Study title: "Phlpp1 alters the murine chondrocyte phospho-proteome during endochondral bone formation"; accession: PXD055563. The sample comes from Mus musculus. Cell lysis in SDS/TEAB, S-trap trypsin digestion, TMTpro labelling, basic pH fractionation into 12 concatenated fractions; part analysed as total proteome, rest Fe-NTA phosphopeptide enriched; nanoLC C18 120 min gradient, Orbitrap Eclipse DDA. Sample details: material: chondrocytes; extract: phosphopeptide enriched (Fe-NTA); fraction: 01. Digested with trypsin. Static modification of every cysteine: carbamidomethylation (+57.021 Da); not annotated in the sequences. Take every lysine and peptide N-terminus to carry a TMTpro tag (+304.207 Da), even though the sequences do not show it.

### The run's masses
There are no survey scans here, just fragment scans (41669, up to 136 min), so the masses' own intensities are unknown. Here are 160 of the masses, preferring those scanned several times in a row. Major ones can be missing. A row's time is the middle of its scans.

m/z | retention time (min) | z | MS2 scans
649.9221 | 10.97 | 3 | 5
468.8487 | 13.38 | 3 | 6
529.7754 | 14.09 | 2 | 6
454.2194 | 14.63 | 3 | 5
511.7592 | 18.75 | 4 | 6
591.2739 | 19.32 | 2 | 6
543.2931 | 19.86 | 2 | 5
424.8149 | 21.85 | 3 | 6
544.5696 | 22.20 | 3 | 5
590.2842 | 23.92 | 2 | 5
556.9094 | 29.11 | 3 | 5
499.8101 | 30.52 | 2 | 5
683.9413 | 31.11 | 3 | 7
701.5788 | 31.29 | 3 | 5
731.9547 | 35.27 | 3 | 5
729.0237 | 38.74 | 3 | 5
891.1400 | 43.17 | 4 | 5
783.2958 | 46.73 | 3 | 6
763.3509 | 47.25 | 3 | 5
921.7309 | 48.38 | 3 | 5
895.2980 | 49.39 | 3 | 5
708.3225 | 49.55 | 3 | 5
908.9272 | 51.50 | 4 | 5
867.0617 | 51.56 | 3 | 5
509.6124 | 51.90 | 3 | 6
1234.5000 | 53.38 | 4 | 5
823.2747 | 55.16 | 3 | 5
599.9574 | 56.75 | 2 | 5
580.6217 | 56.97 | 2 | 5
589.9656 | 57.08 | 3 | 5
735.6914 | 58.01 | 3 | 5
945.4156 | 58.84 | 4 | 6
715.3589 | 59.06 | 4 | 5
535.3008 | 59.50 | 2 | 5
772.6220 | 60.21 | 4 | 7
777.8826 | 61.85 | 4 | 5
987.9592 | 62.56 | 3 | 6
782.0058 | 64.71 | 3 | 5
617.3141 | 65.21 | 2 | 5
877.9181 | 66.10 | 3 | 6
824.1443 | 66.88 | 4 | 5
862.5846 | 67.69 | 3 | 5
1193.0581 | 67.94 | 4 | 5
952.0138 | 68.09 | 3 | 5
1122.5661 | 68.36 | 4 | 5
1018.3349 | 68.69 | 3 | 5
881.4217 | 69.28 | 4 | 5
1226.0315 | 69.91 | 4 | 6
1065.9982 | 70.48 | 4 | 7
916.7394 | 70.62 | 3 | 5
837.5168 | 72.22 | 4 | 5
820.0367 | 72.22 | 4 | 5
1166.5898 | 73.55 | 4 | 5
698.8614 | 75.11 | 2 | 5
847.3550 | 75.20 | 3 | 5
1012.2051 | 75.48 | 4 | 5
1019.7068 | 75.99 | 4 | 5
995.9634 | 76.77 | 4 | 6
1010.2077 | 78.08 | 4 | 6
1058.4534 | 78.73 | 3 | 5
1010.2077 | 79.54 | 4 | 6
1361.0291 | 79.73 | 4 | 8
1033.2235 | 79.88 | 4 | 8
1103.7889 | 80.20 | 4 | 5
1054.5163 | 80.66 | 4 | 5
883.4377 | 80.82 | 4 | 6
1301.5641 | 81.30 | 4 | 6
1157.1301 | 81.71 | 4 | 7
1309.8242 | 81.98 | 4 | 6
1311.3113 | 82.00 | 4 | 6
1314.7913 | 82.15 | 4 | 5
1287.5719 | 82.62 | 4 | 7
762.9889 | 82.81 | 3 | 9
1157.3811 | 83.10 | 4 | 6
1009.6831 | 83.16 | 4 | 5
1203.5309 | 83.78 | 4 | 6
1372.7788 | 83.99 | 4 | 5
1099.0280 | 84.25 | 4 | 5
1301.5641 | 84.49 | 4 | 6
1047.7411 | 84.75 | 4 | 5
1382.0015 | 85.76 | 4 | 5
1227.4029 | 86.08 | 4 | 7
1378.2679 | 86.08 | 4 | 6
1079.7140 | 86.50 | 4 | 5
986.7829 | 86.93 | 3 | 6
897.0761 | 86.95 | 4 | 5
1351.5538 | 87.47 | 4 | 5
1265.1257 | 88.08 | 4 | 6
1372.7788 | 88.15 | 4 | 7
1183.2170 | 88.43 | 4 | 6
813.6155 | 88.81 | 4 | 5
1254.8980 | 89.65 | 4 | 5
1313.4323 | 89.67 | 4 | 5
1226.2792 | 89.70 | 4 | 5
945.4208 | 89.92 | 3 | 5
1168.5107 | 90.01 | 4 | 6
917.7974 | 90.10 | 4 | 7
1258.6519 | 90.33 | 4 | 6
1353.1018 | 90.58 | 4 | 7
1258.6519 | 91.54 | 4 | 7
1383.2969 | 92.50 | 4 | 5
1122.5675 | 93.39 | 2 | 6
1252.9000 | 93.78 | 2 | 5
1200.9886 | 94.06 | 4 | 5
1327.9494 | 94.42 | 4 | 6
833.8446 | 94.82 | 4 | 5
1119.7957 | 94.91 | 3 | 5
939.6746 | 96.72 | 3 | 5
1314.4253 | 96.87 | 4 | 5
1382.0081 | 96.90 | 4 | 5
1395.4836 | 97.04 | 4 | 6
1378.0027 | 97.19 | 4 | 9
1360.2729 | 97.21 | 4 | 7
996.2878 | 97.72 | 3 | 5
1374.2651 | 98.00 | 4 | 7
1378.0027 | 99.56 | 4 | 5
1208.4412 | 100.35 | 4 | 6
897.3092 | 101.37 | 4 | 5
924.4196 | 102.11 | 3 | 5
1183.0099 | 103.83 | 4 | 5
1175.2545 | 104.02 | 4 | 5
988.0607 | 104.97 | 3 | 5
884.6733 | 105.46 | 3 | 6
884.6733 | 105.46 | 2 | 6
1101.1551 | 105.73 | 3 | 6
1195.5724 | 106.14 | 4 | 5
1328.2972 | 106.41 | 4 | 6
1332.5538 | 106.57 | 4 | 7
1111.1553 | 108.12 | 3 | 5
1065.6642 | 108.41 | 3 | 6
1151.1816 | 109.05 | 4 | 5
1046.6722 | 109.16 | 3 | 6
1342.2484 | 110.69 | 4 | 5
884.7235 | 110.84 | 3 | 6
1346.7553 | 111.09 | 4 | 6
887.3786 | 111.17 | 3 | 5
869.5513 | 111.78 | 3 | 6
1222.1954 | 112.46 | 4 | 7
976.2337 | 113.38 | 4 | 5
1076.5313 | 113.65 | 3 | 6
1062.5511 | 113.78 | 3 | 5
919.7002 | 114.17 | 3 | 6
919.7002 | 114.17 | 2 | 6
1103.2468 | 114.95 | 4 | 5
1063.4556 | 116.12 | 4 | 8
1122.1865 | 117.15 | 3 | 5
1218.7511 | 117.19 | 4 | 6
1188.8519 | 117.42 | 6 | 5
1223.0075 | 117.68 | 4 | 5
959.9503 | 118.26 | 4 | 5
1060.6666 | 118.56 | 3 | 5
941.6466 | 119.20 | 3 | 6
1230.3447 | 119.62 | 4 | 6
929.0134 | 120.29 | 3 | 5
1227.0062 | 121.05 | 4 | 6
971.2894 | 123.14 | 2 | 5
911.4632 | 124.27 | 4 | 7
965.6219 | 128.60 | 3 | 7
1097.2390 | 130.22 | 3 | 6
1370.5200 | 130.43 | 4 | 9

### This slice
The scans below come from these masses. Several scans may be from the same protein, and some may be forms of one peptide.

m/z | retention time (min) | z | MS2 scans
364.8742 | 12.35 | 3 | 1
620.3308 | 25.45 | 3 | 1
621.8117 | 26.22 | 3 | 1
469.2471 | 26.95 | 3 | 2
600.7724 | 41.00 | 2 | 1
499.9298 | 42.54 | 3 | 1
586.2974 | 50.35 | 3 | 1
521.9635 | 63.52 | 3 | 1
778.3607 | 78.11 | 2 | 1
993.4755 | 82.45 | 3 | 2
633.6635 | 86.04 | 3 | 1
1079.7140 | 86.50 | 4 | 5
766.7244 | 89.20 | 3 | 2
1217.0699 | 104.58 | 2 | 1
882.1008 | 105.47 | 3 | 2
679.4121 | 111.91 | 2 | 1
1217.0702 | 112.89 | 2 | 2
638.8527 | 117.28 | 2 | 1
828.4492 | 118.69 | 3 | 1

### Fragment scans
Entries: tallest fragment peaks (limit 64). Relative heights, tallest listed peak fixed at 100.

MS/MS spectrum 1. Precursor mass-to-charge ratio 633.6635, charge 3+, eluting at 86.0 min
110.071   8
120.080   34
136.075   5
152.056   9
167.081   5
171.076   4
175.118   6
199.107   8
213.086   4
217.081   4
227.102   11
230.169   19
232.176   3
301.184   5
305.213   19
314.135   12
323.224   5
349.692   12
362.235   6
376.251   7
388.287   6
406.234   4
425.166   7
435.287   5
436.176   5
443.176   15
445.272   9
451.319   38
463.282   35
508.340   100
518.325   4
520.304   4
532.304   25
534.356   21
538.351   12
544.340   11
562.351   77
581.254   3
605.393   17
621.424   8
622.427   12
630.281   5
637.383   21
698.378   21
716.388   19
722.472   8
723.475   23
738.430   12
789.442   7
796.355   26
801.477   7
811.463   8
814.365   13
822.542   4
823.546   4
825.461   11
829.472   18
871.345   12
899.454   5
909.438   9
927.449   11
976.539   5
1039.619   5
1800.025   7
Likeliest peptide: ASS(ph)PSLFSTEGK
Certainty: almost certain, 98%
From: SH3 domain-containing kinase-binding protein 1 (Sh3kbp1, Q8R550)
Labelled peaks:
110.071   8 [n/a]
120.080   34 [immonium F]
136.075   5 [n/a]
152.056   9 [n/a]
167.081   5 [n/a]
171.076   4 [n/a]
175.118   6 [n/a]
199.107   8 [n/a]
213.086   4 [n/a]
217.081   4 [n/a]
227.102   11 [n/a]
230.169   19 [n/a]
232.176   3 [n/a]
301.184   5 [n/a]
305.213   19 [intact tag]
314.135   12 [n/a]
323.224   5 [n/a]
349.692   12 [n/a]
362.235   6 [n/a]
376.251   7 [b1]
388.287   6 [n/a]
406.234   4 [n/a]
425.166   7 [n/a]
435.287   5 [a2]
436.176   5 [n/a]
443.176   15 [n/a]
445.272   9 [b2-H2O]
451.319   38 [y1]
463.282   35 [b2]
508.340   100 [y2]
518.325   4 [n/a]
520.304   4 [n/a]
532.304   25 [b3-H3PO4]
534.356   21 [n/a]
538.351   12 [n/a]
544.340   11 [n/a]
562.351   77 [n/a]
581.254   3 [n/a]
605.393   17 [n/a]
621.424   8 [n/a]
622.427   12 [n/a]
630.281   5 [b3]
637.383   21 [y3]
698.378   21 [n/a]
716.388   19 [b5-H3PO4]
722.472   8 [n/a]
723.475   23 [n/a]
738.430   12 [y4]
789.442   7 [n/a]
796.355   26 [b5-H2O]
801.477   7 [n/a]
811.463   8 [n/a]
814.365   13 [b5]
822.542   4 [n/a]
823.546   4 [n/a]
825.461   11 [y5]
829.472   18 [b6-H3PO4]
871.345   12 [n/a]
899.454   5 [a6]
909.438   9 [b6-H2O]
927.449   11 [b6]
976.539   5 [b7-H3PO4]
1039.619   5 [n/a]
1800.025   7 [n/a]

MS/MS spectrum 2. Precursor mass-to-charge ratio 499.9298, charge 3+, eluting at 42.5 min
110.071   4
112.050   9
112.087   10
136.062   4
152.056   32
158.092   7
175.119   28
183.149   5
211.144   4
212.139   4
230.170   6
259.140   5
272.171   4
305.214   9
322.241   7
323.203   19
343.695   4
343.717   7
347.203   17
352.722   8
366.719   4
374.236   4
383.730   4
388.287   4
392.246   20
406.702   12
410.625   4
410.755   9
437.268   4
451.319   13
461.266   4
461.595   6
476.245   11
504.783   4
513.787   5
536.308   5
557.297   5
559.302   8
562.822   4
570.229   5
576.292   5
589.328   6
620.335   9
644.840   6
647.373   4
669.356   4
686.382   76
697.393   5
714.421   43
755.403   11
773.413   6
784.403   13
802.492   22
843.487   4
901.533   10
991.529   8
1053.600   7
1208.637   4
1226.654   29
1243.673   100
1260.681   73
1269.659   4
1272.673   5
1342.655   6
Likeliest peptide: SPRS(ph)PLEATR
Certainty: almost certain, 98%
From: Zinc finger protein 592 (Znf592, Q8BHZ4)
Labelled peaks:
110.071   4 [n/a]
112.050   9 [n/a]
112.087   10 [immonium R-NH3]
136.062   4 [n/a]
152.056   32 [n/a]
158.092   7 [y1-NH3]
175.119   28 [y1]
183.149   5 [n/a]
211.144   4 [n/a]
212.139   4 [n/a]
230.170   6 [n/a]
259.140   5 [y2-NH3]
272.171   4 [n/a]
305.214   9 [intact tag]
322.241   7 [n/a]
323.203   19 [b3++]
343.695   4 [y6++]
343.717   7 [n/a]
347.203   17 [y3]
352.722   8 [n/a]
366.719   4 [n/a]
374.236   4 [n/a]
383.730   4 [n/a]
388.287   4 [n/a]
392.246   20 [b1]
406.702   12 [b4++]
410.625   4 [n/a]
410.755   9 [n/a]
437.268   4 [n/a]
451.319   13 [n/a]
461.266   4 [n/a]
461.595   6 [n/a]
476.245   11 [y4]
504.783   4 [y9-H3PO4++]
513.787   5 [n/a]
536.308   5 [n/a]
557.297   5 [n/a]
559.302   8 [n/a]
562.822   4 [b8-H3PO4++]
570.229   5 [n/a]
576.292   5 [b7++]
589.328   6 [y5]
620.335   9 [n/a]
644.840   6 [n/a]
647.373   4 [n/a]
669.356   4 [y6-NH3]
686.382   76 [y6]
697.393   5 [n/a]
714.421   43 [b4-H3PO4]
755.403   11 [y7-H3PO4]
773.413   6 [n/a]
784.403   13 [n/a]
802.492   22 [n/a]
843.487   4 [n/a]
901.533   10 [n/a]
991.529   8 [n/a]
1053.600   7 [b7-H3PO4]
1208.637   4 [n/a]
1226.654   29 [n/a]
1243.673   100 [n/a]
1260.681   73 [n/a]
1269.659   4 [n/a]
1272.673   5 [n/a]
1342.655   6 [n/a]

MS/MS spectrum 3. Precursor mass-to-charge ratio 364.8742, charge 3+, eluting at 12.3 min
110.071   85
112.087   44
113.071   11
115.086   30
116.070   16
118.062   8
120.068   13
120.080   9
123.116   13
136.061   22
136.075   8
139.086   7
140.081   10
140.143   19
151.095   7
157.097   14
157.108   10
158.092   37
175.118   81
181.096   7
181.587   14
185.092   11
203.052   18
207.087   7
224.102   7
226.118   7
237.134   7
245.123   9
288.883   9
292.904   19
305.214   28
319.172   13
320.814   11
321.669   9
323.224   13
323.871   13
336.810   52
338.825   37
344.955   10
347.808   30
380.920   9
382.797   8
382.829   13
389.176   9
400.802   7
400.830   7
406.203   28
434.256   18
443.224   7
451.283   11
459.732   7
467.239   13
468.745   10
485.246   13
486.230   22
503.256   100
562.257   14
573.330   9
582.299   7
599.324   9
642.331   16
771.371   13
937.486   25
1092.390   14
Likeliest peptide: ERPSGSR
Certainty: highly likely, 95%
From: Paternally-expressed gene 3 protein (Peg3, Q3URU2)
Labelled peaks:
110.071   85 [n/a]
112.087   44 [immonium R-NH3]
113.071   11 [n/a]
115.086   30 [n/a]
116.070   16 [n/a]
118.062   8 [n/a]
120.068   13 [n/a]
120.080   9 [n/a]
123.116   13 [n/a]
136.061   22 [n/a]
136.075   8 [n/a]
139.086   7 [n/a]
140.081   10 [n/a]
140.143   19 [n/a]
151.095   7 [n/a]
157.097   14 [n/a]
157.108   10 [y1-H2O]
158.092   37 [y1-NH3]
175.118   81 [y1]
181.096   7 [n/a]
181.587   14 [n/a]
185.092   11 [n/a]
203.052   18 [n/a]
207.087   7 [n/a]
224.102   7 [n/a]
226.118   7 [n/a]
237.134   7 [n/a]
245.123   9 [y2-NH3]
288.883   9 [n/a]
292.904   19 [n/a]
305.214   28 [intact tag]
319.172   13 [y3]
320.814   11 [n/a]
321.669   9 [y6-NH3++]
323.224   13 [n/a]
323.871   13 [n/a]
336.810   52 [n/a]
338.825   37 [n/a]
344.955   10 [n/a]
347.808   30 [n/a]
380.920   9 [n/a]
382.797   8 [n/a]
382.829   13 [n/a]
389.176   9 [y4-NH3]
400.802   7 [n/a]
400.830   7 [n/a]
406.203   28 [y4]
434.256   18 [b1]
443.224   7 [n/a]
451.283   11 [n/a]
459.732   7 [n/a]
467.239   13 [n/a]
468.745   10 [n/a]
485.246   13 [y5-H2O]
486.230   22 [y5-NH3]
503.256   100 [y5]
562.257   14 [n/a]
573.330   9 [b2-NH3]
582.299   7 [n/a]
599.324   9 [n/a]
642.331   16 [y6-NH3]
771.371   13 [n/a]
937.486   25 [n/a]
1092.390   14 [n/a]

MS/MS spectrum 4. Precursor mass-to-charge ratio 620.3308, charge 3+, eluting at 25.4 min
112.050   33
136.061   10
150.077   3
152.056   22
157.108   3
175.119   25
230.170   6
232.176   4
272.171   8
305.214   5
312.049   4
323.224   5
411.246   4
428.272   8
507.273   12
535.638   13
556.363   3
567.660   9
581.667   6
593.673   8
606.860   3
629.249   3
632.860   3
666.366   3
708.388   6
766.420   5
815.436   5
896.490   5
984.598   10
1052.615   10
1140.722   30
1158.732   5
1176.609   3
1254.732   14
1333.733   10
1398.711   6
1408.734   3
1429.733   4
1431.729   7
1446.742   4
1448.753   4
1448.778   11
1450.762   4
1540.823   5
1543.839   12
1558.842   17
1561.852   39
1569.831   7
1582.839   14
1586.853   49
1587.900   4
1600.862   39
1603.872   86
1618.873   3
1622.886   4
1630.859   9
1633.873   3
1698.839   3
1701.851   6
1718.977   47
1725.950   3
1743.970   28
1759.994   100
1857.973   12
Likeliest peptide: SDKNPNS(ph)PRR
Certainty: highly likely, 90%
From: Ataxin-7-like protein 3 (Atxn7l3, A2AWT3)
Labelled peaks:
112.050   33 [n/a]
136.061   10 [n/a]
150.077   3 [n/a]
152.056   22 [n/a]
157.108   3 [y1-H2O]
175.119   25 [y1]
230.170   6 [n/a]
232.176   4 [n/a]
272.171   8 [n/a]
305.214   5 [intact tag]
312.049   4 [n/a]
323.224   5 [n/a]
411.246   4 [y3-NH3]
428.272   8 [y3]
507.273   12 [b2]
535.638   13 [n/a]
556.363   3 [n/a]
567.660   9 [n/a]
581.667   6 [n/a]
593.673   8 [n/a]
606.860   3 [n/a]
629.249   3 [n/a]
632.860   3 [b6++]
666.366   3 [n/a]
708.388   6 [y6-H3PO4]
766.420   5 [n/a]
815.436   5 [n/a]
896.490   5 [n/a]
984.598   10 [n/a]
1052.615   10 [n/a]
1140.722   30 [n/a]
1158.732   5 [n/a]
1176.609   3 [n/a]
1254.732   14 [y8-H3PO4]
1333.733   10 [b7-H3PO4]
1398.711   6 [n/a]
1408.734   3 [n/a]
1429.733   4 [n/a]
1431.729   7 [n/a]
1446.742   4 [n/a]
1448.753   4 [n/a]
1448.778   11 [n/a]
1450.762   4 [n/a]
1540.823   5 [n/a]
1543.839   12 [n/a]
1558.842   17 [n/a]
1561.852   39 [n/a]
1569.831   7 [n/a]
1582.839   14 [n/a]
1586.853   49 [n/a]
1587.900   4 [n/a]
1600.862   39 [n/a]
1603.872   86 [n/a]
1618.873   3 [n/a]
1622.886   4 [n/a]
1630.859   9 [n/a]
1633.873   3 [n/a]
1698.839   3 [n/a]
1701.851   6 [n/a]
1718.977   47 [n/a]
1725.950   3 [n/a]
1743.970   28 [n/a]
1759.994   100 [n/a]
1857.973   12 [n/a]

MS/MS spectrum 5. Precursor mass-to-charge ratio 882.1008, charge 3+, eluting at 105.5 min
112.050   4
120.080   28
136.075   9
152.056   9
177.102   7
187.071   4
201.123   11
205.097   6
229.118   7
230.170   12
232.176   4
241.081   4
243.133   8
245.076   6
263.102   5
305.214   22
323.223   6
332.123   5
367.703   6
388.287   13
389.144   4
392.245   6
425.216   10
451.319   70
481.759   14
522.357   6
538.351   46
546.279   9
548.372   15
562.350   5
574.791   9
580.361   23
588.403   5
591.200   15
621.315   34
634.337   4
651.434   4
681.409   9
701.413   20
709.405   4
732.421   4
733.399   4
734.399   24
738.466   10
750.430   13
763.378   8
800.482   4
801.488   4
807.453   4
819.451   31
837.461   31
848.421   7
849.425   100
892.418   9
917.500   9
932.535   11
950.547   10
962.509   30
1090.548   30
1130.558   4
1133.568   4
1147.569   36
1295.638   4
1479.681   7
Likeliest peptide: SNDIDLEGFDSVISS(ph)TEK
Certainty: highly likely, 90%
From: SH3 domain-containing kinase-binding protein 1 (Sh3kbp1, Q8R550)
Labelled peaks:
112.050   4 [n/a]
120.080   28 [immonium F]
136.075   9 [n/a]
152.056   9 [n/a]
177.102   7 [int GF-CO]
187.071   4 [int EG]
201.123   11 [int IS]
205.097   6 [int GF]
229.118   7 [int DI]
230.170   12 [n/a]
232.176   4 [n/a]
241.081   4 [n/a]
243.133   8 [int LE]
245.076   6 [n/a]
263.102   5 [int FD]
305.214   22 [intact tag]
323.223   6 [n/a]
332.123   5 [n/a]
367.703   6 [n/a]
388.287   13 [n/a]
389.144   4 [n/a]
392.245   6 [b1]
425.216   10 [n/a]
451.319   70 [y1]
481.759   14 [n/a]
522.357   6 [n/a]
538.351   46 [n/a]
546.279   9 [n/a]
548.372   15 [n/a]
562.350   5 [y2-H2O]
574.791   9 [n/a]
580.361   23 [y2]
588.403   5 [n/a]
591.200   15 [n/a]
621.315   34 [b3]
634.337   4 [n/a]
651.434   4 [n/a]
681.409   9 [y3]
701.413   20 [n/a]
709.405   4 [n/a]
732.421   4 [n/a]
733.399   4 [n/a]
734.399   24 [b4]
738.466   10 [n/a]
750.430   13 [y4-H3PO4]
763.378   8 [n/a]
800.482   4 [n/a]
801.488   4 [n/a]
807.453   4 [n/a]
819.451   31 [n/a]
837.461   31 [y5-H3PO4]
848.421   7 [n/a]
849.425   100 [b5]
892.418   9 [n/a]
917.500   9 [n/a]
932.535   11 [n/a]
950.547   10 [y6-H3PO4]
962.509   30 [b6]
1090.548   30 [n/a]
1130.558   4 [b8-H2O]
1133.568   4 [n/a]
1147.569   36 [n/a]
1295.638   4 [b9]
1479.681   7 [b11-H2O]

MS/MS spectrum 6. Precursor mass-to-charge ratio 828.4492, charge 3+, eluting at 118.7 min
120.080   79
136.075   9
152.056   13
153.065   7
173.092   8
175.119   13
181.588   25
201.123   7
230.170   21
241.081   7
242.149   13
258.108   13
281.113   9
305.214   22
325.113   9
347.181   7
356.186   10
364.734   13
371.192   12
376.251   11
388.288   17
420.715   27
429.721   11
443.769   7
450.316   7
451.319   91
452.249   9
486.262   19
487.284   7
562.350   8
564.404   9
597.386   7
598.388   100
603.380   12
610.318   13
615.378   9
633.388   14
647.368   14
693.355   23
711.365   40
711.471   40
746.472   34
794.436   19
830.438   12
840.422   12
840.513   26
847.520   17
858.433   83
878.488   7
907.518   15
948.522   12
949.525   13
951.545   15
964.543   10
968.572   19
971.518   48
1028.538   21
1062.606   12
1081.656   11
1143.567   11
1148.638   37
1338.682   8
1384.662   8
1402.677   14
Likeliest peptide: M(ox)SATFIGN(deam)STAIQELFK
Certainty: almost certain, 98%
From: Tubulin beta-2A chain (Tubb2a, Q7TMM9) (or a close relative)
Labelled peaks:
120.080   79 [immonium F]
136.075   9 [n/a]
152.056   13 [n/a]
153.065   7 [n/a]
173.092   8 [int AT]
175.119   13 [n/a]
181.588   25 [n/a]
201.123   7 [n/a]
230.170   21 [n/a]
241.081   7 [n/a]
242.149   13 [int IQ]
258.108   13 [int QE]
281.113   9 [n/a]
305.214   22 [intact tag]
325.113   9 [n/a]
347.181   7 [n/a]
356.186   10 [n/a]
364.734   13 [n/a]
371.192   12 [int IQE]
376.251   11 [n/a]
388.288   17 [n/a]
420.715   27 [n/a]
429.721   11 [n/a]
443.769   7 [n/a]
450.316   7 [n/a]
451.319   91 [y1]
452.249   9 [b1]
486.262   19 [n/a]
487.284   7 [n/a]
562.350   8 [n/a]
564.404   9 [n/a]
597.386   7 [n/a]
598.388   100 [y2]
603.380   12 [n/a]
610.318   13 [b3]
615.378   9 [n/a]
633.388   14 [n/a]
647.368   14 [b4-CH4SO]
693.355   23 [b4-H2O]
711.365   40 [b4]
711.471   40 [y3]
746.472   34 [n/a]
794.436   19 [b5-CH4SO]
830.438   12 [a5]
840.422   12 [b5-H2O]
840.513   26 [y4]
847.520   17 [n/a]
858.433   83 [b5]
878.488   7 [n/a]
907.518   15 [b6-CH4SO]
948.522   12 [n/a]
949.525   13 [n/a]
951.545   15 [y5-NH3]
964.543   10 [b7-CH4SO]
968.572   19 [y5]
971.518   48 [b6]
1028.538   21 [b7]
1062.606   12 [n/a]
1081.656   11 [y6]
1143.567   11 [b8]
1148.638   37 [n/a]
1338.682   8 [b11-CH4SO]
1384.662   8 [b11-H2O]
1402.677   14 [b11]

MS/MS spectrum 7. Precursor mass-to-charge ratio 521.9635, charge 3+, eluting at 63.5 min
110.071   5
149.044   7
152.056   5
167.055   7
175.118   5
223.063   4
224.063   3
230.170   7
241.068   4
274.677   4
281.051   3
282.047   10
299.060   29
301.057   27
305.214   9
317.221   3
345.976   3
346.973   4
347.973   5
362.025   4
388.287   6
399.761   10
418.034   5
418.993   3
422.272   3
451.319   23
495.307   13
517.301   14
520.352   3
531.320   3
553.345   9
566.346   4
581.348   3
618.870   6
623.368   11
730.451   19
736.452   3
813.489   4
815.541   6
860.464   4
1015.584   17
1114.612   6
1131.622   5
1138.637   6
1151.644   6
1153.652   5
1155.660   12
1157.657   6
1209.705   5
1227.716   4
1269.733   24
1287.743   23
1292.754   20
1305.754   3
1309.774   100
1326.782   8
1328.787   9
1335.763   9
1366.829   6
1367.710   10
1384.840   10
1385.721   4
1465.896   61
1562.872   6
Likeliest peptide: RSLS(ph)LGDK
Certainty: highly likely, 90%
From: Synergin gamma (Synrg, Q5SV85)
Labelled peaks:
110.071   5 [n/a]
149.044   7 [n/a]
152.056   5 [n/a]
167.055   7 [n/a]
175.118   5 [n/a]
223.063   4 [n/a]
224.063   3 [n/a]
230.170   7 [n/a]
241.068   4 [n/a]
274.677   4 [b2++]
281.051   3 [n/a]
282.047   10 [n/a]
299.060   29 [n/a]
301.057   27 [n/a]
305.214   9 [intact tag]
317.221   3 [n/a]
345.976   3 [n/a]
346.973   4 [n/a]
347.973   5 [n/a]
362.025   4 [n/a]
388.287   6 [n/a]
399.761   10 [n/a]
418.034   5 [n/a]
418.993   3 [n/a]
422.272   3 [b5-H3PO4++]
451.319   23 [y1]
495.307   13 [n/a]
517.301   14 [n/a]
520.352   3 [a2]
531.320   3 [b2-NH3]
553.345   9 [n/a]
566.346   4 [y2]
581.348   3 [n/a]
618.870   6 [n/a]
623.368   11 [y3]
730.451   19 [b4-H3PO4]
736.452   3 [y4]
813.489   4 [n/a]
815.541   6 [n/a]
860.464   4 [n/a]
1015.584   17 [b7-H3PO4]
1114.612   6 [n/a]
1131.622   5 [n/a]
1138.637   6 [n/a]
1151.644   6 [n/a]
1153.652   5 [n/a]
1155.660   12 [n/a]
1157.657   6 [n/a]
1209.705   5 [n/a]
1227.716   4 [n/a]
1269.733   24 [n/a]
1287.743   23 [n/a]
1292.754   20 [n/a]
1305.754   3 [n/a]
1309.774   100 [n/a]
1326.782   8 [n/a]
1328.787   9 [n/a]
1335.763   9 [n/a]
1366.829   6 [n/a]
1367.710   10 [n/a]
1384.840   10 [n/a]
1385.721   4 [n/a]
1465.896   61 [n/a]
1562.872   6 [n/a]

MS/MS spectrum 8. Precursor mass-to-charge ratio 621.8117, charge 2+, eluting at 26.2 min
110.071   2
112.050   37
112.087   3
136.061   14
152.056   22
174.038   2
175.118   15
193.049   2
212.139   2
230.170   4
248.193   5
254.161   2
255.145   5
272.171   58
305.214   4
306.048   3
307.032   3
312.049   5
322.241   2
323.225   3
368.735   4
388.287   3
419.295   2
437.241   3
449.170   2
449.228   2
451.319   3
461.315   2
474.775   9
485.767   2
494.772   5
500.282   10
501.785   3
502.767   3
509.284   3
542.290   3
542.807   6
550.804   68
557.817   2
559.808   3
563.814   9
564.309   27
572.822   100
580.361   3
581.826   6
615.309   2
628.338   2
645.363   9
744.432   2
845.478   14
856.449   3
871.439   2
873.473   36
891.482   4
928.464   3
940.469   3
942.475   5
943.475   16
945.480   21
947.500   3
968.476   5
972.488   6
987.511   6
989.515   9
Likeliest peptide: S(ph)RDVEPR
Certainty: almost certain, 99%
From: Paternally-expressed gene 3 protein (Peg3, Q3URU2) (or a close relative)
Labelled peaks:
110.071   2 [n/a]
112.050   37 [n/a]
112.087   3 [immonium R-NH3]
136.061   14 [n/a]
152.056   22 [n/a]
174.038   2 [n/a]
175.118   15 [y1]
193.049   2 [n/a]
212.139   2 [n/a]
230.170   4 [n/a]
248.193   5 [n/a]
254.161   2 [y2-H2O]
255.145   5 [y2-NH3]
272.171   58 [y2]
305.214   4 [intact tag]
306.048   3 [n/a]
307.032   3 [n/a]
312.049   5 [n/a]
322.241   2 [n/a]
323.225   3 [n/a]
368.735   4 [n/a]
388.287   3 [n/a]
419.295   2 [n/a]
437.241   3 [b5-H3PO4++]
449.170   2 [n/a]
449.228   2 [n/a]
451.319   3 [n/a]
461.315   2 [n/a]
474.775   9 [n/a]
485.767   2 [b6-H3PO4++]
494.772   5 [n/a]
500.282   10 [y4]
501.785   3 [n/a]
502.767   3 [n/a]
509.284   3 [n/a]
542.290   3 [n/a]
542.807   6 [n/a]
550.804   68 [n/a]
557.817   2 [n/a]
559.808   3 [n/a]
563.814   9 [n/a]
564.309   27 [n/a]
572.822   100 [p-H3PO4++]
580.361   3 [n/a]
581.826   6 [n/a]
615.309   2 [y5]
628.338   2 [n/a]
645.363   9 [b3-H3PO4]
744.432   2 [b4-H3PO4]
845.478   14 [n/a]
856.449   3 [n/a]
871.439   2 [n/a]
873.473   36 [b5-H3PO4]
891.482   4 [n/a]
928.464   3 [n/a]
940.469   3 [n/a]
942.475   5 [n/a]
943.475   16 [n/a]
945.480   21 [n/a]
947.500   3 [n/a]
968.476   5 [n/a]
972.488   6 [n/a]
987.511   6 [n/a]
989.515   9 [n/a]

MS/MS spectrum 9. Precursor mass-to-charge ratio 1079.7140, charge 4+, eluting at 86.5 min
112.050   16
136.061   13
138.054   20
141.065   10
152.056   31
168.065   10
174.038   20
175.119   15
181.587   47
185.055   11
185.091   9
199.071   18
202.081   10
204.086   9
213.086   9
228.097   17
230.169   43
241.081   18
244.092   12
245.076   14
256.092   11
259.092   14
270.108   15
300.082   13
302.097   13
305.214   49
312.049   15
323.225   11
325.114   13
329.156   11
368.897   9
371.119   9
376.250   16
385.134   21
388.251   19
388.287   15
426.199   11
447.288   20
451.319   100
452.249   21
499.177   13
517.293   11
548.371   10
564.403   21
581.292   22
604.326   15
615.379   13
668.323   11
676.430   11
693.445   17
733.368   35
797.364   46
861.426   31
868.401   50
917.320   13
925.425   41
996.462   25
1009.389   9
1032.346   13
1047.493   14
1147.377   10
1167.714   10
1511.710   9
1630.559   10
Likeliest peptide: M(ox)ESEAGADDS(ph)AEEGDLLDDDDNEDRGDDQLELK
Certainty: highly likely, 90%
From: Heterogeneous nuclear ribonucleoproteins C1/C2 (Hnrnpc, Q9Z204)
Labelled peaks:
112.050   16 [n/a]
136.061   13 [n/a]
138.054   20 [n/a]
141.065   10 [n/a]
152.056   31 [n/a]
168.065   10 [n/a]
174.038   20 [n/a]
175.119   15 [n/a]
181.587   47 [n/a]
185.055   11 [n/a]
185.091   9 [n/a]
199.071   18 [n/a]
202.081   10 [n/a]
204.086   9 [n/a]
213.086   9 [n/a]
228.097   17 [n/a]
230.169   43 [n/a]
241.081   18 [n/a]
244.092   12 [int GAD]
245.076   14 [n/a]
256.092   11 [n/a]
259.092   14 [n/a]
270.108   15 [n/a]
300.082   13 [n/a]
302.097   13 [int ADD]
305.214   49 [intact tag]
312.049   15 [n/a]
323.225   11 [n/a]
325.114   13 [n/a]
329.156   11 [int DRG]
368.897   9 [n/a]
371.119   9 [n/a]
376.250   16 [n/a]
385.134   21 [n/a]
388.251   19 [n/a]
388.287   15 [n/a]
426.199   11 [n/a]
447.288   20 [n/a]
451.319   100 [y1]
452.249   21 [b1]
499.177   13 [n/a]
517.293   11 [b2-CH4SO]
548.371   10 [n/a]
564.403   21 [y2]
581.292   22 [b2]
604.326   15 [b3-CH4SO]
615.379   13 [n/a]
668.323   11 [b3]
676.430   11 [n/a]
693.445   17 [y3]
733.368   35 [b4-CH4SO]
797.364   46 [b4]
861.426   31 [b6-CH4SO]
868.401   50 [b5]
917.320   13 [n/a]
925.425   41 [b6]
996.462   25 [b7]
1009.389   9 [n/a]
1032.346   13 [n/a]
1047.493   14 [b8-CH4SO]
1147.377   10 [n/a]
1167.714   10 [n/a]
1511.710   9 [n/a]
1630.559   10 [n/a]

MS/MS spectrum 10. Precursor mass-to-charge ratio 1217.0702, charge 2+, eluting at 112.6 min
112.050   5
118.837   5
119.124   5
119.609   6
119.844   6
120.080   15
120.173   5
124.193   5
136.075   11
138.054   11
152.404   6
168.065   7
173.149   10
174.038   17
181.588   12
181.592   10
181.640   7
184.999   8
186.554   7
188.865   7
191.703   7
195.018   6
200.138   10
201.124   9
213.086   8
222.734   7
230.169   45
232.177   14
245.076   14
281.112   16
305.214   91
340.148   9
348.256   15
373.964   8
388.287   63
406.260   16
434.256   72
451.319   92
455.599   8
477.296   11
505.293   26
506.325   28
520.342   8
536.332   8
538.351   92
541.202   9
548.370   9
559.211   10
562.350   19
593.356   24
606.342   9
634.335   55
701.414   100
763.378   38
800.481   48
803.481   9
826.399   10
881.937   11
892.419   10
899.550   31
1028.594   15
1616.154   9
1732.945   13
Likeliest peptide: no confident match

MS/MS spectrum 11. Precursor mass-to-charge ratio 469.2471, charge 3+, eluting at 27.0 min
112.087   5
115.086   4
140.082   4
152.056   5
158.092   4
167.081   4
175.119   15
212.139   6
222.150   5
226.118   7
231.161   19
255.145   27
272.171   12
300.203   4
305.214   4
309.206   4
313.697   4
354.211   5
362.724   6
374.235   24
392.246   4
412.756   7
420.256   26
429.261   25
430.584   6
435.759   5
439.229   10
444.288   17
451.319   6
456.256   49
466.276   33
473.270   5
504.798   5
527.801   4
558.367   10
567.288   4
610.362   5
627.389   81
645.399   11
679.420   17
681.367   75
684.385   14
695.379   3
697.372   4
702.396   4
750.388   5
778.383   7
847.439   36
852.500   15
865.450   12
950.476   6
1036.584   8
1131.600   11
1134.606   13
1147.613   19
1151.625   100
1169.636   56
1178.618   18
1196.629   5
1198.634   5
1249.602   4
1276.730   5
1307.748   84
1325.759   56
Likeliest peptide: unknown

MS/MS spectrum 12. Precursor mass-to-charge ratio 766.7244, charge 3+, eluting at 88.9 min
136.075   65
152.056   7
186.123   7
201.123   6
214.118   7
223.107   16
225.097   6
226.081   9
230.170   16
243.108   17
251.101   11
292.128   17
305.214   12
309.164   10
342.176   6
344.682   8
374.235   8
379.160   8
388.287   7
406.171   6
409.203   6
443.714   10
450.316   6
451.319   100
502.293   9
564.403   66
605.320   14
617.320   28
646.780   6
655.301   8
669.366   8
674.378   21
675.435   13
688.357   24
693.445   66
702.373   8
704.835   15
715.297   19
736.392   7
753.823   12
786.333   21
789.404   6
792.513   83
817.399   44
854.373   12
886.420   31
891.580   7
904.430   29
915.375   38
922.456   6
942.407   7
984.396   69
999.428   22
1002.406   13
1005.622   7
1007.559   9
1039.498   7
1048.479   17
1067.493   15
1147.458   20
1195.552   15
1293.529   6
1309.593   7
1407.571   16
Likeliest peptide: S(ph)QDAESYQNVVELK
Certainty: almost certain, 99%
From: Paternally-expressed gene 3 protein (Peg3, Q3URU2)
Labelled peaks:
136.075   65 [immonium Y]
152.056   7 [n/a]
186.123   7 [int NV-CO]
201.123   6 [n/a]
214.118   7 [int NV]
223.107   16 [int SY-CO]
225.097   6 [n/a]
226.081   9 [n/a]
230.170   16 [n/a]
243.108   17 [int QN]
251.101   11 [int SY]
292.128   17 [int YQ]
305.214   12 [intact tag]
309.164   10 [n/a]
342.176   6 [int QNV]
344.682   8 [n/a]
374.235   8 [n/a]
379.160   8 [int SYQ]
388.287   7 [n/a]
406.171   6 [int YQN]
409.203   6 [n/a]
443.714   10 [n/a]
450.316   6 [n/a]
451.319   100 [y1]
502.293   9 [b2-H3PO4]
564.403   66 [y2]
605.320   14 [n/a]
617.320   28 [b3-H3PO4]
646.780   6 [n/a]
655.301   8 [n/a]
669.366   8 [n/a]
674.378   21 [n/a]
675.435   13 [y3-H2O]
688.357   24 [b4-H3PO4]
693.445   66 [y3]
702.373   8 [n/a]
704.835   15 [n/a]
715.297   19 [b3]
736.392   7 [n/a]
753.823   12 [n/a]
786.333   21 [b4]
789.404   6 [n/a]
792.513   83 [y4]
817.399   44 [b5-H3PO4]
854.373   12 [n/a]
886.420   31 [n/a]
891.580   7 [y5]
904.430   29 [b6-H3PO4]
915.375   38 [b5]
922.456   6 [n/a]
942.407   7 [n/a]
984.396   69 [b6-H2O]
999.428   22 [n/a]
1002.406   13 [b6]
1005.622   7 [y6]
1007.559   9 [n/a]
1039.498   7 [n/a]
1048.479   17 [n/a]
1067.493   15 [b7-H3PO4]
1147.458   20 [b7-H2O]
1195.552   15 [b8-H3PO4]
1293.529   6 [b8]
1309.593   7 [b9-H3PO4]
1407.571   16 [b9]

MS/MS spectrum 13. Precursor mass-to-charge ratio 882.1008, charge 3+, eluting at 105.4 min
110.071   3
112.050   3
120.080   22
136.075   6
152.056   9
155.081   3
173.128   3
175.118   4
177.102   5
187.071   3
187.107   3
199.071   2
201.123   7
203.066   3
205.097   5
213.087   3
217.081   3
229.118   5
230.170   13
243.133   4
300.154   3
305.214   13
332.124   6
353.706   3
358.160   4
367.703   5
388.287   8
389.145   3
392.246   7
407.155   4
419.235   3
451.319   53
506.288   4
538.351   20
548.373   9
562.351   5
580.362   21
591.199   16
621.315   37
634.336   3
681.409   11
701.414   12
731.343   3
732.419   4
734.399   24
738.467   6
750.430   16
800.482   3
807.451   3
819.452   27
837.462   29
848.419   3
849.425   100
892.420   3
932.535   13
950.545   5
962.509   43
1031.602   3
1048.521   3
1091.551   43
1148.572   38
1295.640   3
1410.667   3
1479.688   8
The same precursor as scan 5 and at about the same time. Shared peaks include scan 5's b3, b4, b5, b6, b9, y1, y2 and y3.
Likeliest peptide: SNDIDLEGFDSVISS(ph)TEK
Certainty: highly likely, 95%
From: SH3 domain-containing kinase-binding protein 1 (Sh3kbp1, Q8R550)
Labelled peaks:
110.071   3 [n/a]
112.050   3 [n/a]
120.080   22 [immonium F]
136.075   6 [n/a]
152.056   9 [n/a]
155.081   3 [n/a]
173.128   3 [int IS-CO]
175.118   4 [n/a]
177.102   5 [int GF-CO]
187.071   3 [int EG]
187.107   3 [int SV]
199.071   2 [n/a]
201.123   7 [int IS]
203.066   3 [int DS]
205.097   5 [int GF]
213.087   3 [n/a]
217.081   3 [n/a]
229.118   5 [int DI]
230.170   13 [n/a]
243.133   4 [int LE]
300.154   3 [int LEG]
305.214   13 [intact tag]
332.124   6 [n/a]
353.706   3 [n/a]
358.160   4 [int DLE]
367.703   5 [n/a]
388.287   8 [n/a]
389.145   3 [n/a]
392.246   7 [b1]
407.155   4 [int GFDS]
419.235   3 [y5-H3PO4++]
451.319   53 [y1]
506.288   4 [b2]
538.351   20 [n/a]
548.373   9 [n/a]
562.351   5 [y2-H2O]
580.362   21 [y2]
591.199   16 [n/a]
621.315   37 [b3]
634.336   3 [n/a]
681.409   11 [y3]
701.414   12 [n/a]
731.343   3 [n/a]
732.419   4 [n/a]
734.399   24 [b4]
738.467   6 [n/a]
750.430   16 [y4-H3PO4]
800.482   3 [n/a]
807.451   3 [n/a]
819.452   27 [n/a]
837.462   29 [y5-H3PO4]
848.419   3 [n/a]
849.425   100 [b5]
892.420   3 [n/a]
932.535   13 [n/a]
950.545   5 [y6-H3PO4]
962.509   43 [b6]
1031.602   3 [n/a]
1048.521   3 [y6]
1091.551   43 [b7]
1148.572   38 [b8]
1295.640   3 [b9]
1410.667   3 [b10]
1479.688   8 [b11-H2O]

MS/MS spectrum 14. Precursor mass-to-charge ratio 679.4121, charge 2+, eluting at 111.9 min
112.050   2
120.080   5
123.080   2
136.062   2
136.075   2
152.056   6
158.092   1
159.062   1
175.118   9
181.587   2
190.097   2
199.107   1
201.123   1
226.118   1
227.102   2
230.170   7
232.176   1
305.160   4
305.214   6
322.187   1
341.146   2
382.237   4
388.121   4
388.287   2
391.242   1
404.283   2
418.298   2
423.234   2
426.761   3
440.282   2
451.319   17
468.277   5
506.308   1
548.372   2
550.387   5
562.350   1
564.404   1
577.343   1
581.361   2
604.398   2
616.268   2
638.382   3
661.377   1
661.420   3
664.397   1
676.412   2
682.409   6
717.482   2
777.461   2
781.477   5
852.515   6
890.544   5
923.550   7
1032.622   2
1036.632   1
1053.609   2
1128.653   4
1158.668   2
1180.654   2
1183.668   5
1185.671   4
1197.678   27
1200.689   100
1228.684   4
Likeliest peptide: YLTVAAIFR
Certainty: almost certain, 99%
From: Tubulin beta-2A chain (Tubb2a, Q7TMM9) (or a close relative)
Labelled peaks:
112.050   2 [n/a]
120.080   5 [immonium F]
123.080   2 [n/a]
136.062   2 [n/a]
136.075   2 [immonium Y]
152.056   6 [n/a]
158.092   1 [y1-NH3]
159.062   1 [n/a]
175.118   9 [y1]
181.587   2 [n/a]
190.097   2 [n/a]
199.107   1 [n/a]
201.123   1 [n/a]
226.118   1 [n/a]
227.102   2 [n/a]
230.170   7 [n/a]
232.176   1 [n/a]
305.160   4 [y2-NH3]
305.214   6 [intact tag]
322.187   1 [y2]
341.146   2 [n/a]
382.237   4 [n/a]
388.121   4 [n/a]
388.287   2 [n/a]
391.242   1 [n/a]
404.283   2 [n/a]
418.298   2 [n/a]
423.234   2 [n/a]
426.761   3 [n/a]
440.282   2 [a1]
451.319   17 [n/a]
468.277   5 [b1]
506.308   1 [y4]
548.372   2 [n/a]
550.387   5 [n/a]
562.350   1 [n/a]
564.404   1 [n/a]
577.343   1 [y5]
581.361   2 [b2]
604.398   2 [n/a]
616.268   2 [n/a]
638.382   3 [n/a]
661.377   1 [n/a]
661.420   3 [n/a]
664.397   1 [b3-H2O]
676.412   2 [y6]
682.409   6 [b3]
717.482   2 [n/a]
777.461   2 [y7]
781.477   5 [b4]
852.515   6 [b5]
890.544   5 [y8]
923.550   7 [b6]
1032.622   2 [n/a]
1036.632   1 [b7]
1053.609   2 [n/a]
1128.653   4 [n/a]
1158.668   2 [n/a]
1180.654   2 [n/a]
1183.668   5 [n/a]
1185.671   4 [n/a]
1197.678   27 [n/a]
1200.689   100 [n/a]
1228.684   4 [n/a]

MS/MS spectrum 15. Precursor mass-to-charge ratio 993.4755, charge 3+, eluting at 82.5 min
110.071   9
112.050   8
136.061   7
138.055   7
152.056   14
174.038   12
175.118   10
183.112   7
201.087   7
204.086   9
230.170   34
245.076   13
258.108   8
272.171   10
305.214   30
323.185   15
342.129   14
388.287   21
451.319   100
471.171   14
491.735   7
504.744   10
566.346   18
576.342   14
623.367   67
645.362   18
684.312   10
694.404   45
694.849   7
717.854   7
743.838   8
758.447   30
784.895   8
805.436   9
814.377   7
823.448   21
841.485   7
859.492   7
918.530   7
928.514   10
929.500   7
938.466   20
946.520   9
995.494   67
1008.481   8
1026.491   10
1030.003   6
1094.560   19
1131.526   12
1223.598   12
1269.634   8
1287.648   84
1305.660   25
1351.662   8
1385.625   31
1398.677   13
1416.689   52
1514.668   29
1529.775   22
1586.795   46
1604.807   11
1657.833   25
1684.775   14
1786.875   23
Likeliest peptide: RDS(ph)LTSPEDELGAEVGDEAGDK
Certainty: highly likely, 90%
Also possible: RDSLTS(ph)PEDELGAEVGDEAGDK, less likely, 5%
From: Protein FAM171A2 (Fam171a2, A2A699)
Labelled peaks, taking the likeliest candidate:
110.071   9 [n/a]
112.050   8 [n/a]
136.061   7 [n/a]
138.055   7 [n/a]
152.056   14 [n/a]
174.038   12 [n/a]
175.118   10 [n/a]
183.112   7 [n/a]
201.087   7 [int AE]
204.086   9 [n/a]
230.170   34 [n/a]
245.076   13 [int ED]
258.108   8 [int GAE]
272.171   10 [n/a]
305.214   30 [intact tag]
323.185   15 [b3-H3PO4++]
342.129   14 [int PED]
388.287   21 [n/a]
451.319   100 [y1]
471.171   14 [int PEDE]
491.735   7 [n/a]
504.744   10 [n/a]
566.346   18 [y2]
576.342   14 [b2]
623.367   67 [y3]
645.362   18 [b3-H3PO4]
684.312   10 [b9-H2O++]
694.404   45 [y4]
694.849   7 [n/a]
717.854   7 [n/a]
743.838   8 [n/a]
758.447   30 [b4-H3PO4]
784.895   8 [n/a]
805.436   9 [y5-H2O]
814.377   7 [b11++]
823.448   21 [y5]
841.485   7 [n/a]
859.492   7 [b5-H3PO4]
918.530   7 [n/a]
928.514   10 [n/a]
929.500   7 [n/a]
938.466   20 [y6]
946.520   9 [b6-H3PO4]
995.494   67 [y7]
1008.481   8 [n/a]
1026.491   10 [b6-H2O]
1030.003   6 [n/a]
1094.560   19 [y8]
1131.526   12 [n/a]
1223.598   12 [y9]
1269.634   8 [n/a]
1287.648   84 [b9-H3PO4]
1305.660   25 [n/a]
1351.662   8 [y11]
1385.625   31 [b9]
1398.677   13 [n/a]
1416.689   52 [b10-H3PO4]
1514.668   29 [b10]
1529.775   22 [b11-H3PO4]
1586.795   46 [b12-H3PO4]
1604.807   11 [n/a]
1657.833   25 [b13-H3PO4]
1684.775   14 [b12]
1786.875   23 [b14-H3PO4]

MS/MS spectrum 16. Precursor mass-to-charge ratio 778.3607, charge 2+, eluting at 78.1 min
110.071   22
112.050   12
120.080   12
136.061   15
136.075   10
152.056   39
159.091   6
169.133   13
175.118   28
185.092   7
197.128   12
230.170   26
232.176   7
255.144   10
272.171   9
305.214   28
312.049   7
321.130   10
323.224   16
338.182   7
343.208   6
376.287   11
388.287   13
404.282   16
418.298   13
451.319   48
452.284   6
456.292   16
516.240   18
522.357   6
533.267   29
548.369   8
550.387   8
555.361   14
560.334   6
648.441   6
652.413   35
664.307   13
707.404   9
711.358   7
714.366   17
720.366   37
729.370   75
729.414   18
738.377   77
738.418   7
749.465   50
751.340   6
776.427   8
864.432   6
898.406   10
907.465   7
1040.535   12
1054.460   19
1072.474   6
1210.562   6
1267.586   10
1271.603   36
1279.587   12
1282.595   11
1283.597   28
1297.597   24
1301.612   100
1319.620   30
Likeliest peptide: VSS(ph)FSMPSSSR
Certainty: more likely than not, 65%
Also possible: VS(ph)SFSMPSSSR, less likely, 30%
From: Inositol 1,4,5-trisphosphate-gated calcium channel ITPR3 (Itpr3, P70227)
Labelled peaks, taking the likeliest candidate:
110.071   22 [n/a]
112.050   12 [n/a]
120.080   12 [immonium F]
136.061   15 [n/a]
136.075   10 [n/a]
152.056   39 [n/a]
159.091   6 [n/a]
169.133   13 [n/a]
175.118   28 [y1]
185.092   7 [n/a]
197.128   12 [n/a]
230.170   26 [n/a]
232.176   7 [n/a]
255.144   10 [n/a]
272.171   9 [n/a]
305.214   28 [intact tag]
312.049   7 [n/a]
321.130   10 [n/a]
323.224   16 [n/a]
338.182   7 [n/a]
343.208   6 [n/a]
376.287   11 [a1]
388.287   13 [n/a]
404.282   16 [b1]
418.298   13 [n/a]
451.319   48 [n/a]
452.284   6 [n/a]
456.292   16 [n/a]
516.240   18 [y5-NH3]
522.357   6 [n/a]
533.267   29 [y5]
548.369   8 [n/a]
550.387   8 [n/a]
555.361   14 [n/a]
560.334   6 [b3-H3PO4]
648.441   6 [n/a]
652.413   35 [n/a]
664.307   13 [y6]
707.404   9 [b4-H3PO4]
711.358   7 [n/a]
714.366   17 [n/a]
720.366   37 [n/a]
729.370   75 [p-H3PO4++]
729.414   18 [n/a]
738.377   77 [n/a]
738.418   7 [n/a]
749.465   50 [n/a]
751.340   6 [y7]
776.427   8 [n/a]
864.432   6 [n/a]
898.406   10 [y8]
907.465   7 [n/a]
1040.535   12 [n/a]
1054.460   19 [y10-H3PO4]
1072.474   6 [n/a]
1210.562   6 [n/a]
1267.586   10 [n/a]
1271.603   36 [n/a]
1279.587   12 [n/a]
1282.595   11 [n/a]
1283.597   28 [n/a]
1297.597   24 [n/a]
1301.612   100 [n/a]
1319.620   30 [n/a]

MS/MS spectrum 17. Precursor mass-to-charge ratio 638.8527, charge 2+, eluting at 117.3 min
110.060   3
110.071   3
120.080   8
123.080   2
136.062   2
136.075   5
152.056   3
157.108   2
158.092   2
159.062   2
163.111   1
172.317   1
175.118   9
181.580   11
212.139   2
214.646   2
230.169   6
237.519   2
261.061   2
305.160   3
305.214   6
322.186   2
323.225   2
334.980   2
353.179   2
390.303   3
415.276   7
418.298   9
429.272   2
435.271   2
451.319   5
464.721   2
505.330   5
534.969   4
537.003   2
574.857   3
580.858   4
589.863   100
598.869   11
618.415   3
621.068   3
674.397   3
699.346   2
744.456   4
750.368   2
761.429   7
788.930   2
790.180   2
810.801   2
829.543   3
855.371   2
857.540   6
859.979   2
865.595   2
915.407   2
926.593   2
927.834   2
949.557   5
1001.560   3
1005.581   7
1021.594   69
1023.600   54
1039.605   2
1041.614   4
Likeliest peptide: ISIGS(ph)LFR
Certainty: highly likely, 85%
From: E3 ubiquitin-protein ligase RNF19A (Rnf19a, P50636)
Labelled peaks:
110.060   3 [n/a]
110.071   3 [n/a]
120.080   8 [immonium F]
123.080   2 [n/a]
136.062   2 [n/a]
136.075   5 [n/a]
152.056   3 [n/a]
157.108   2 [y1-H2O]
158.092   2 [y1-NH3]
159.062   2 [n/a]
163.111   1 [n/a]
172.317   1 [n/a]
175.118   9 [y1]
181.580   11 [n/a]
212.139   2 [n/a]
214.646   2 [n/a]
230.169   6 [n/a]
237.519   2 [n/a]
261.061   2 [n/a]
305.160   3 [y2-NH3]
305.214   6 [intact tag]
322.186   2 [y2]
323.225   2 [n/a]
334.980   2 [n/a]
353.179   2 [n/a]
390.303   3 [a1]
415.276   7 [n/a]
418.298   9 [b1]
429.272   2 [n/a]
435.271   2 [y3]
451.319   5 [n/a]
464.721   2 [n/a]
505.330   5 [b2]
534.969   4 [n/a]
537.003   2 [n/a]
574.857   3 [n/a]
580.858   4 [n/a]
589.863   100 [p-H3PO4++]
598.869   11 [n/a]
618.415   3 [b3]
621.068   3 [n/a]
674.397   3 [y6-H3PO4]
699.346   2 [n/a]
744.456   4 [b5-H3PO4]
750.368   2 [n/a]
761.429   7 [y7-H3PO4]
788.930   2 [n/a]
790.180   2 [n/a]
810.801   2 [n/a]
829.543   3 [n/a]
855.371   2 [n/a]
857.540   6 [b6-H3PO4]
859.979   2 [n/a]
865.595   2 [n/a]
915.407   2 [n/a]
926.593   2 [n/a]
927.834   2 [n/a]
949.557   5 [n/a]
1001.560   3 [n/a]
1005.581   7 [n/a]
1021.594   69 [n/a]
1023.600   54 [n/a]
1039.605   2 [n/a]
1041.614   4 [n/a]

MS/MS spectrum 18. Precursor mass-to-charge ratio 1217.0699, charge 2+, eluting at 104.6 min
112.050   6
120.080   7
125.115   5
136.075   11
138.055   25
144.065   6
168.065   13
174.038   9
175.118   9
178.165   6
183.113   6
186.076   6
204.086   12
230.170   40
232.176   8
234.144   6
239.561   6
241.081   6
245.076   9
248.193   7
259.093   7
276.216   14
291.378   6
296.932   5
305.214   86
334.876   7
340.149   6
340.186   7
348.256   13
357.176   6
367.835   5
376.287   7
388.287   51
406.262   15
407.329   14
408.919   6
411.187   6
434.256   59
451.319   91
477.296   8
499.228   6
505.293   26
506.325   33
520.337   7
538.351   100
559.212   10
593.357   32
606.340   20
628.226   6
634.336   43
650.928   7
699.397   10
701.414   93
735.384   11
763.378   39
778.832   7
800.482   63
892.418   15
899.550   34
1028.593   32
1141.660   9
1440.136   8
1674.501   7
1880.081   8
Likeliest peptide: no confident match

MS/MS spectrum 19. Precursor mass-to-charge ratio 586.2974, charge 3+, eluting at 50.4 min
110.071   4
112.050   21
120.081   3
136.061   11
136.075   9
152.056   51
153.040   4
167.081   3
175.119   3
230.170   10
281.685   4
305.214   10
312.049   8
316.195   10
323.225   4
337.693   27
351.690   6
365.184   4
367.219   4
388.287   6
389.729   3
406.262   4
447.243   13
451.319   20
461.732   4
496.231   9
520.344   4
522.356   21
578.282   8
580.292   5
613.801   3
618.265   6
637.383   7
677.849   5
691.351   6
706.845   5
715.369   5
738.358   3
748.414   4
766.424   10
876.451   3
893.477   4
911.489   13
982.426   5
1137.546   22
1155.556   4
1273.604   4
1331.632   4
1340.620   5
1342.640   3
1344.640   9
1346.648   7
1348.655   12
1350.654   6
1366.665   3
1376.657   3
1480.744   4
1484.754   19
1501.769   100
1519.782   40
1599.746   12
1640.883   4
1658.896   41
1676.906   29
Likeliest peptide: TRS(ph)FDEDAK
Certainty: almost certain, 99%
From: Chromatin-remodeling ATPase INO80 (Ino80, Q6ZPV2)
Labelled peaks:
110.071   4 [n/a]
112.050   21 [n/a]
120.081   3 [immonium F]
136.061   11 [n/a]
136.075   9 [n/a]
152.056   51 [n/a]
153.040   4 [n/a]
167.081   3 [n/a]
175.119   3 [n/a]
230.170   10 [n/a]
281.685   4 [b2++]
305.214   10 [intact tag]
312.049   8 [n/a]
316.195   10 [b3-H3PO4++]
323.225   4 [n/a]
337.693   27 [n/a]
351.690   6 [n/a]
365.184   4 [b3++]
367.219   4 [n/a]
388.287   6 [n/a]
389.729   3 [b4-H3PO4++]
406.262   4 [b1]
447.243   13 [b5-H3PO4++]
451.319   20 [y1]
461.732   4 [n/a]
496.231   9 [b5++]
520.344   4 [n/a]
522.356   21 [y2]
578.282   8 [n/a]
580.292   5 [p-H2O+++]
613.801   3 [n/a]
618.265   6 [b7++]
637.383   7 [y3]
677.849   5 [n/a]
691.351   6 [n/a]
706.845   5 [n/a]
715.369   5 [n/a]
738.358   3 [n/a]
748.414   4 [y4-H2O]
766.424   10 [y4]
876.451   3 [n/a]
893.477   4 [b5-H3PO4]
911.489   13 [n/a]
982.426   5 [n/a]
1137.546   22 [b7-H3PO4]
1155.556   4 [n/a]
1273.604   4 [n/a]
1331.632   4 [n/a]
1340.620   5 [n/a]
1342.640   3 [n/a]
1344.640   9 [n/a]
1346.648   7 [n/a]
1348.655   12 [n/a]
1350.654   6 [n/a]
1366.665   3 [n/a]
1376.657   3 [n/a]
1480.744   4 [n/a]
1484.754   19 [n/a]
1501.769   100 [n/a]
1519.782   40 [n/a]
1599.746   12 [n/a]
1640.883   4 [n/a]
1658.896   41 [n/a]
1676.906   29 [n/a]

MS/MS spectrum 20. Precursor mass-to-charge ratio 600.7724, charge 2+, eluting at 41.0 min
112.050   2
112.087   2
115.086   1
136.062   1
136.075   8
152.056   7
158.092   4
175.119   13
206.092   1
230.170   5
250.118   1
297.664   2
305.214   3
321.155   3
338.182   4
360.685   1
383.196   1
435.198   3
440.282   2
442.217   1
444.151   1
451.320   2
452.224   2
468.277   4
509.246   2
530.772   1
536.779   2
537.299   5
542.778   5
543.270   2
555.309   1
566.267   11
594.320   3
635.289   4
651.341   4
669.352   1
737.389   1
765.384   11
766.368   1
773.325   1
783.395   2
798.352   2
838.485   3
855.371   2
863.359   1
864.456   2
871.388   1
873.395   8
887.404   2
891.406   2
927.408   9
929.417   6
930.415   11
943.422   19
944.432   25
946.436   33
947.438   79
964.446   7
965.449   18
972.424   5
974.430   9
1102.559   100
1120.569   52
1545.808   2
Likeliest peptide: YS(ph)GGNYR
Certainty: almost certain, 99%
From: RNA-binding protein 3 (Rbm3, O89086)
Labelled peaks:
112.050   2 [n/a]
112.087   2 [immonium R-NH3]
115.086   1 [n/a]
136.062   1 [n/a]
136.075   8 [immonium Y]
152.056   7 [n/a]
158.092   4 [y1-NH3]
175.119   13 [y1]
206.092   1 [n/a]
230.170   5 [n/a]
250.118   1 [n/a]
297.664   2 [n/a]
305.214   3 [intact tag]
321.155   3 [y2-NH3]
338.182   4 [y2]
360.685   1 [n/a]
383.196   1 [n/a]
435.198   3 [y3-NH3]
440.282   2 [a1]
442.217   1 [n/a]
444.151   1 [n/a]
451.320   2 [n/a]
452.224   2 [y3]
468.277   4 [b1]
509.246   2 [y4]
530.772   1 [n/a]
536.779   2 [n/a]
537.299   5 [b2-H3PO4]
542.778   5 [n/a]
543.270   2 [n/a]
555.309   1 [n/a]
566.267   11 [y5]
594.320   3 [b3-H3PO4]
635.289   4 [n/a]
651.341   4 [b4-H3PO4]
669.352   1 [n/a]
737.389   1 [n/a]
765.384   11 [b5-H3PO4]
766.368   1 [n/a]
773.325   1 [n/a]
783.395   2 [n/a]
798.352   2 [n/a]
838.485   3 [n/a]
855.371   2 [n/a]
863.359   1 [b5]
864.456   2 [n/a]
871.388   1 [n/a]
873.395   8 [n/a]
887.404   2 [n/a]
891.406   2 [n/a]
927.408   9 [n/a]
929.417   6 [n/a]
930.415   11 [n/a]
943.422   19 [n/a]
944.432   25 [n/a]
946.436   33 [n/a]
947.438   79 [n/a]
964.446   7 [n/a]
965.449   18 [n/a]
972.424   5 [n/a]
974.430   9 [n/a]
1102.559   100 [n/a]
1120.569   52 [n/a]
1545.808   2 [n/a]

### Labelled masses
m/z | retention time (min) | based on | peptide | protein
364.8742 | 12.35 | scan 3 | ERPSGSR | Peg3
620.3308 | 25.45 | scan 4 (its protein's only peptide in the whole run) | SDKNPNS(ph)PRR | Atxn7l3 (rests on one peptide)
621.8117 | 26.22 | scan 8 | S(ph)RDVEPR | Peg3 (or a close relative)
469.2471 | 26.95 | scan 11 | unknown | -
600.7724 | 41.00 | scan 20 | YS(ph)GGNYR | Rbm3
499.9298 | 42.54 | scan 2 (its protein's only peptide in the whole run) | SPRS(ph)PLEATR | Znf592 (rests on one peptide)
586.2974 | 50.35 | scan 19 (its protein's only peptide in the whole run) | TRS(ph)FDEDAK | Ino80 (rests on one peptide)
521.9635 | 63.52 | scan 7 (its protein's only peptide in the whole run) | RSLS(ph)LGDK | Synrg (rests on one peptide)
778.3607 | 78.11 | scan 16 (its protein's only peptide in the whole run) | VSS(ph)FSMPSSSR (site uncertain) | Itpr3 (rests on one peptide)
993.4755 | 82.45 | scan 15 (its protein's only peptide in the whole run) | RDS(ph)LTSPEDELGAEVGDEAGDK (site uncertain) | Fam171a2 (rests on one peptide)
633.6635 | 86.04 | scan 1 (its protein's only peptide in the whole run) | ASS(ph)PSLFSTEGK | Sh3kbp1 (rests on one peptide)
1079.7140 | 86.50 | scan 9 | M(ox)ESEAGADDS(ph)AEEGDLLDDDDNEDRGDDQLELK | Hnrnpc
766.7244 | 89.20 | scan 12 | S(ph)QDAESYQNVVELK | Peg3
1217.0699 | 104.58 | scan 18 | unknown | -
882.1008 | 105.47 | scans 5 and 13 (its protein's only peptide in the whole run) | SNDIDLEGFDSVISS(ph)TEK | Sh3kbp1 (rests on one peptide)
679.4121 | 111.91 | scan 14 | YLTVAAIFR | Tubb2a (or a close relative)
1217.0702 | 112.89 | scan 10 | unknown | -
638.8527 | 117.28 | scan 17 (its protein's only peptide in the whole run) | ISIGS(ph)LFR | Rnf19a (rests on one peptide)
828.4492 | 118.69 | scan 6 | M(ox)SATFIGN(deam)STAIQELFK | Tubb2a (or a close relative)

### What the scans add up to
- Scans 1, 5 and 13: 2 peptides of SH3 domain-containing kinase-binding protein 1 (Sh3kbp1, Q8R550). These scans cover residues 502-519 and 629-640 of its 709 residues.
- Scans 3, 8 and 12: 3 peptides of Paternally-expressed gene 3 protein (Peg3, Q3URU2). These scans cover residues 46-52, 97-110 and 875-881 of its 1571 residues. 1 of the peptides could also come from a close relative.
- Scans 6 and 14: 2 peptides of Tubulin beta-2A chain (Tubb2a, Q7TMM9). These scans cover residues 310-318 and 363-379 of its 445 residues. Each could also come from a close relative.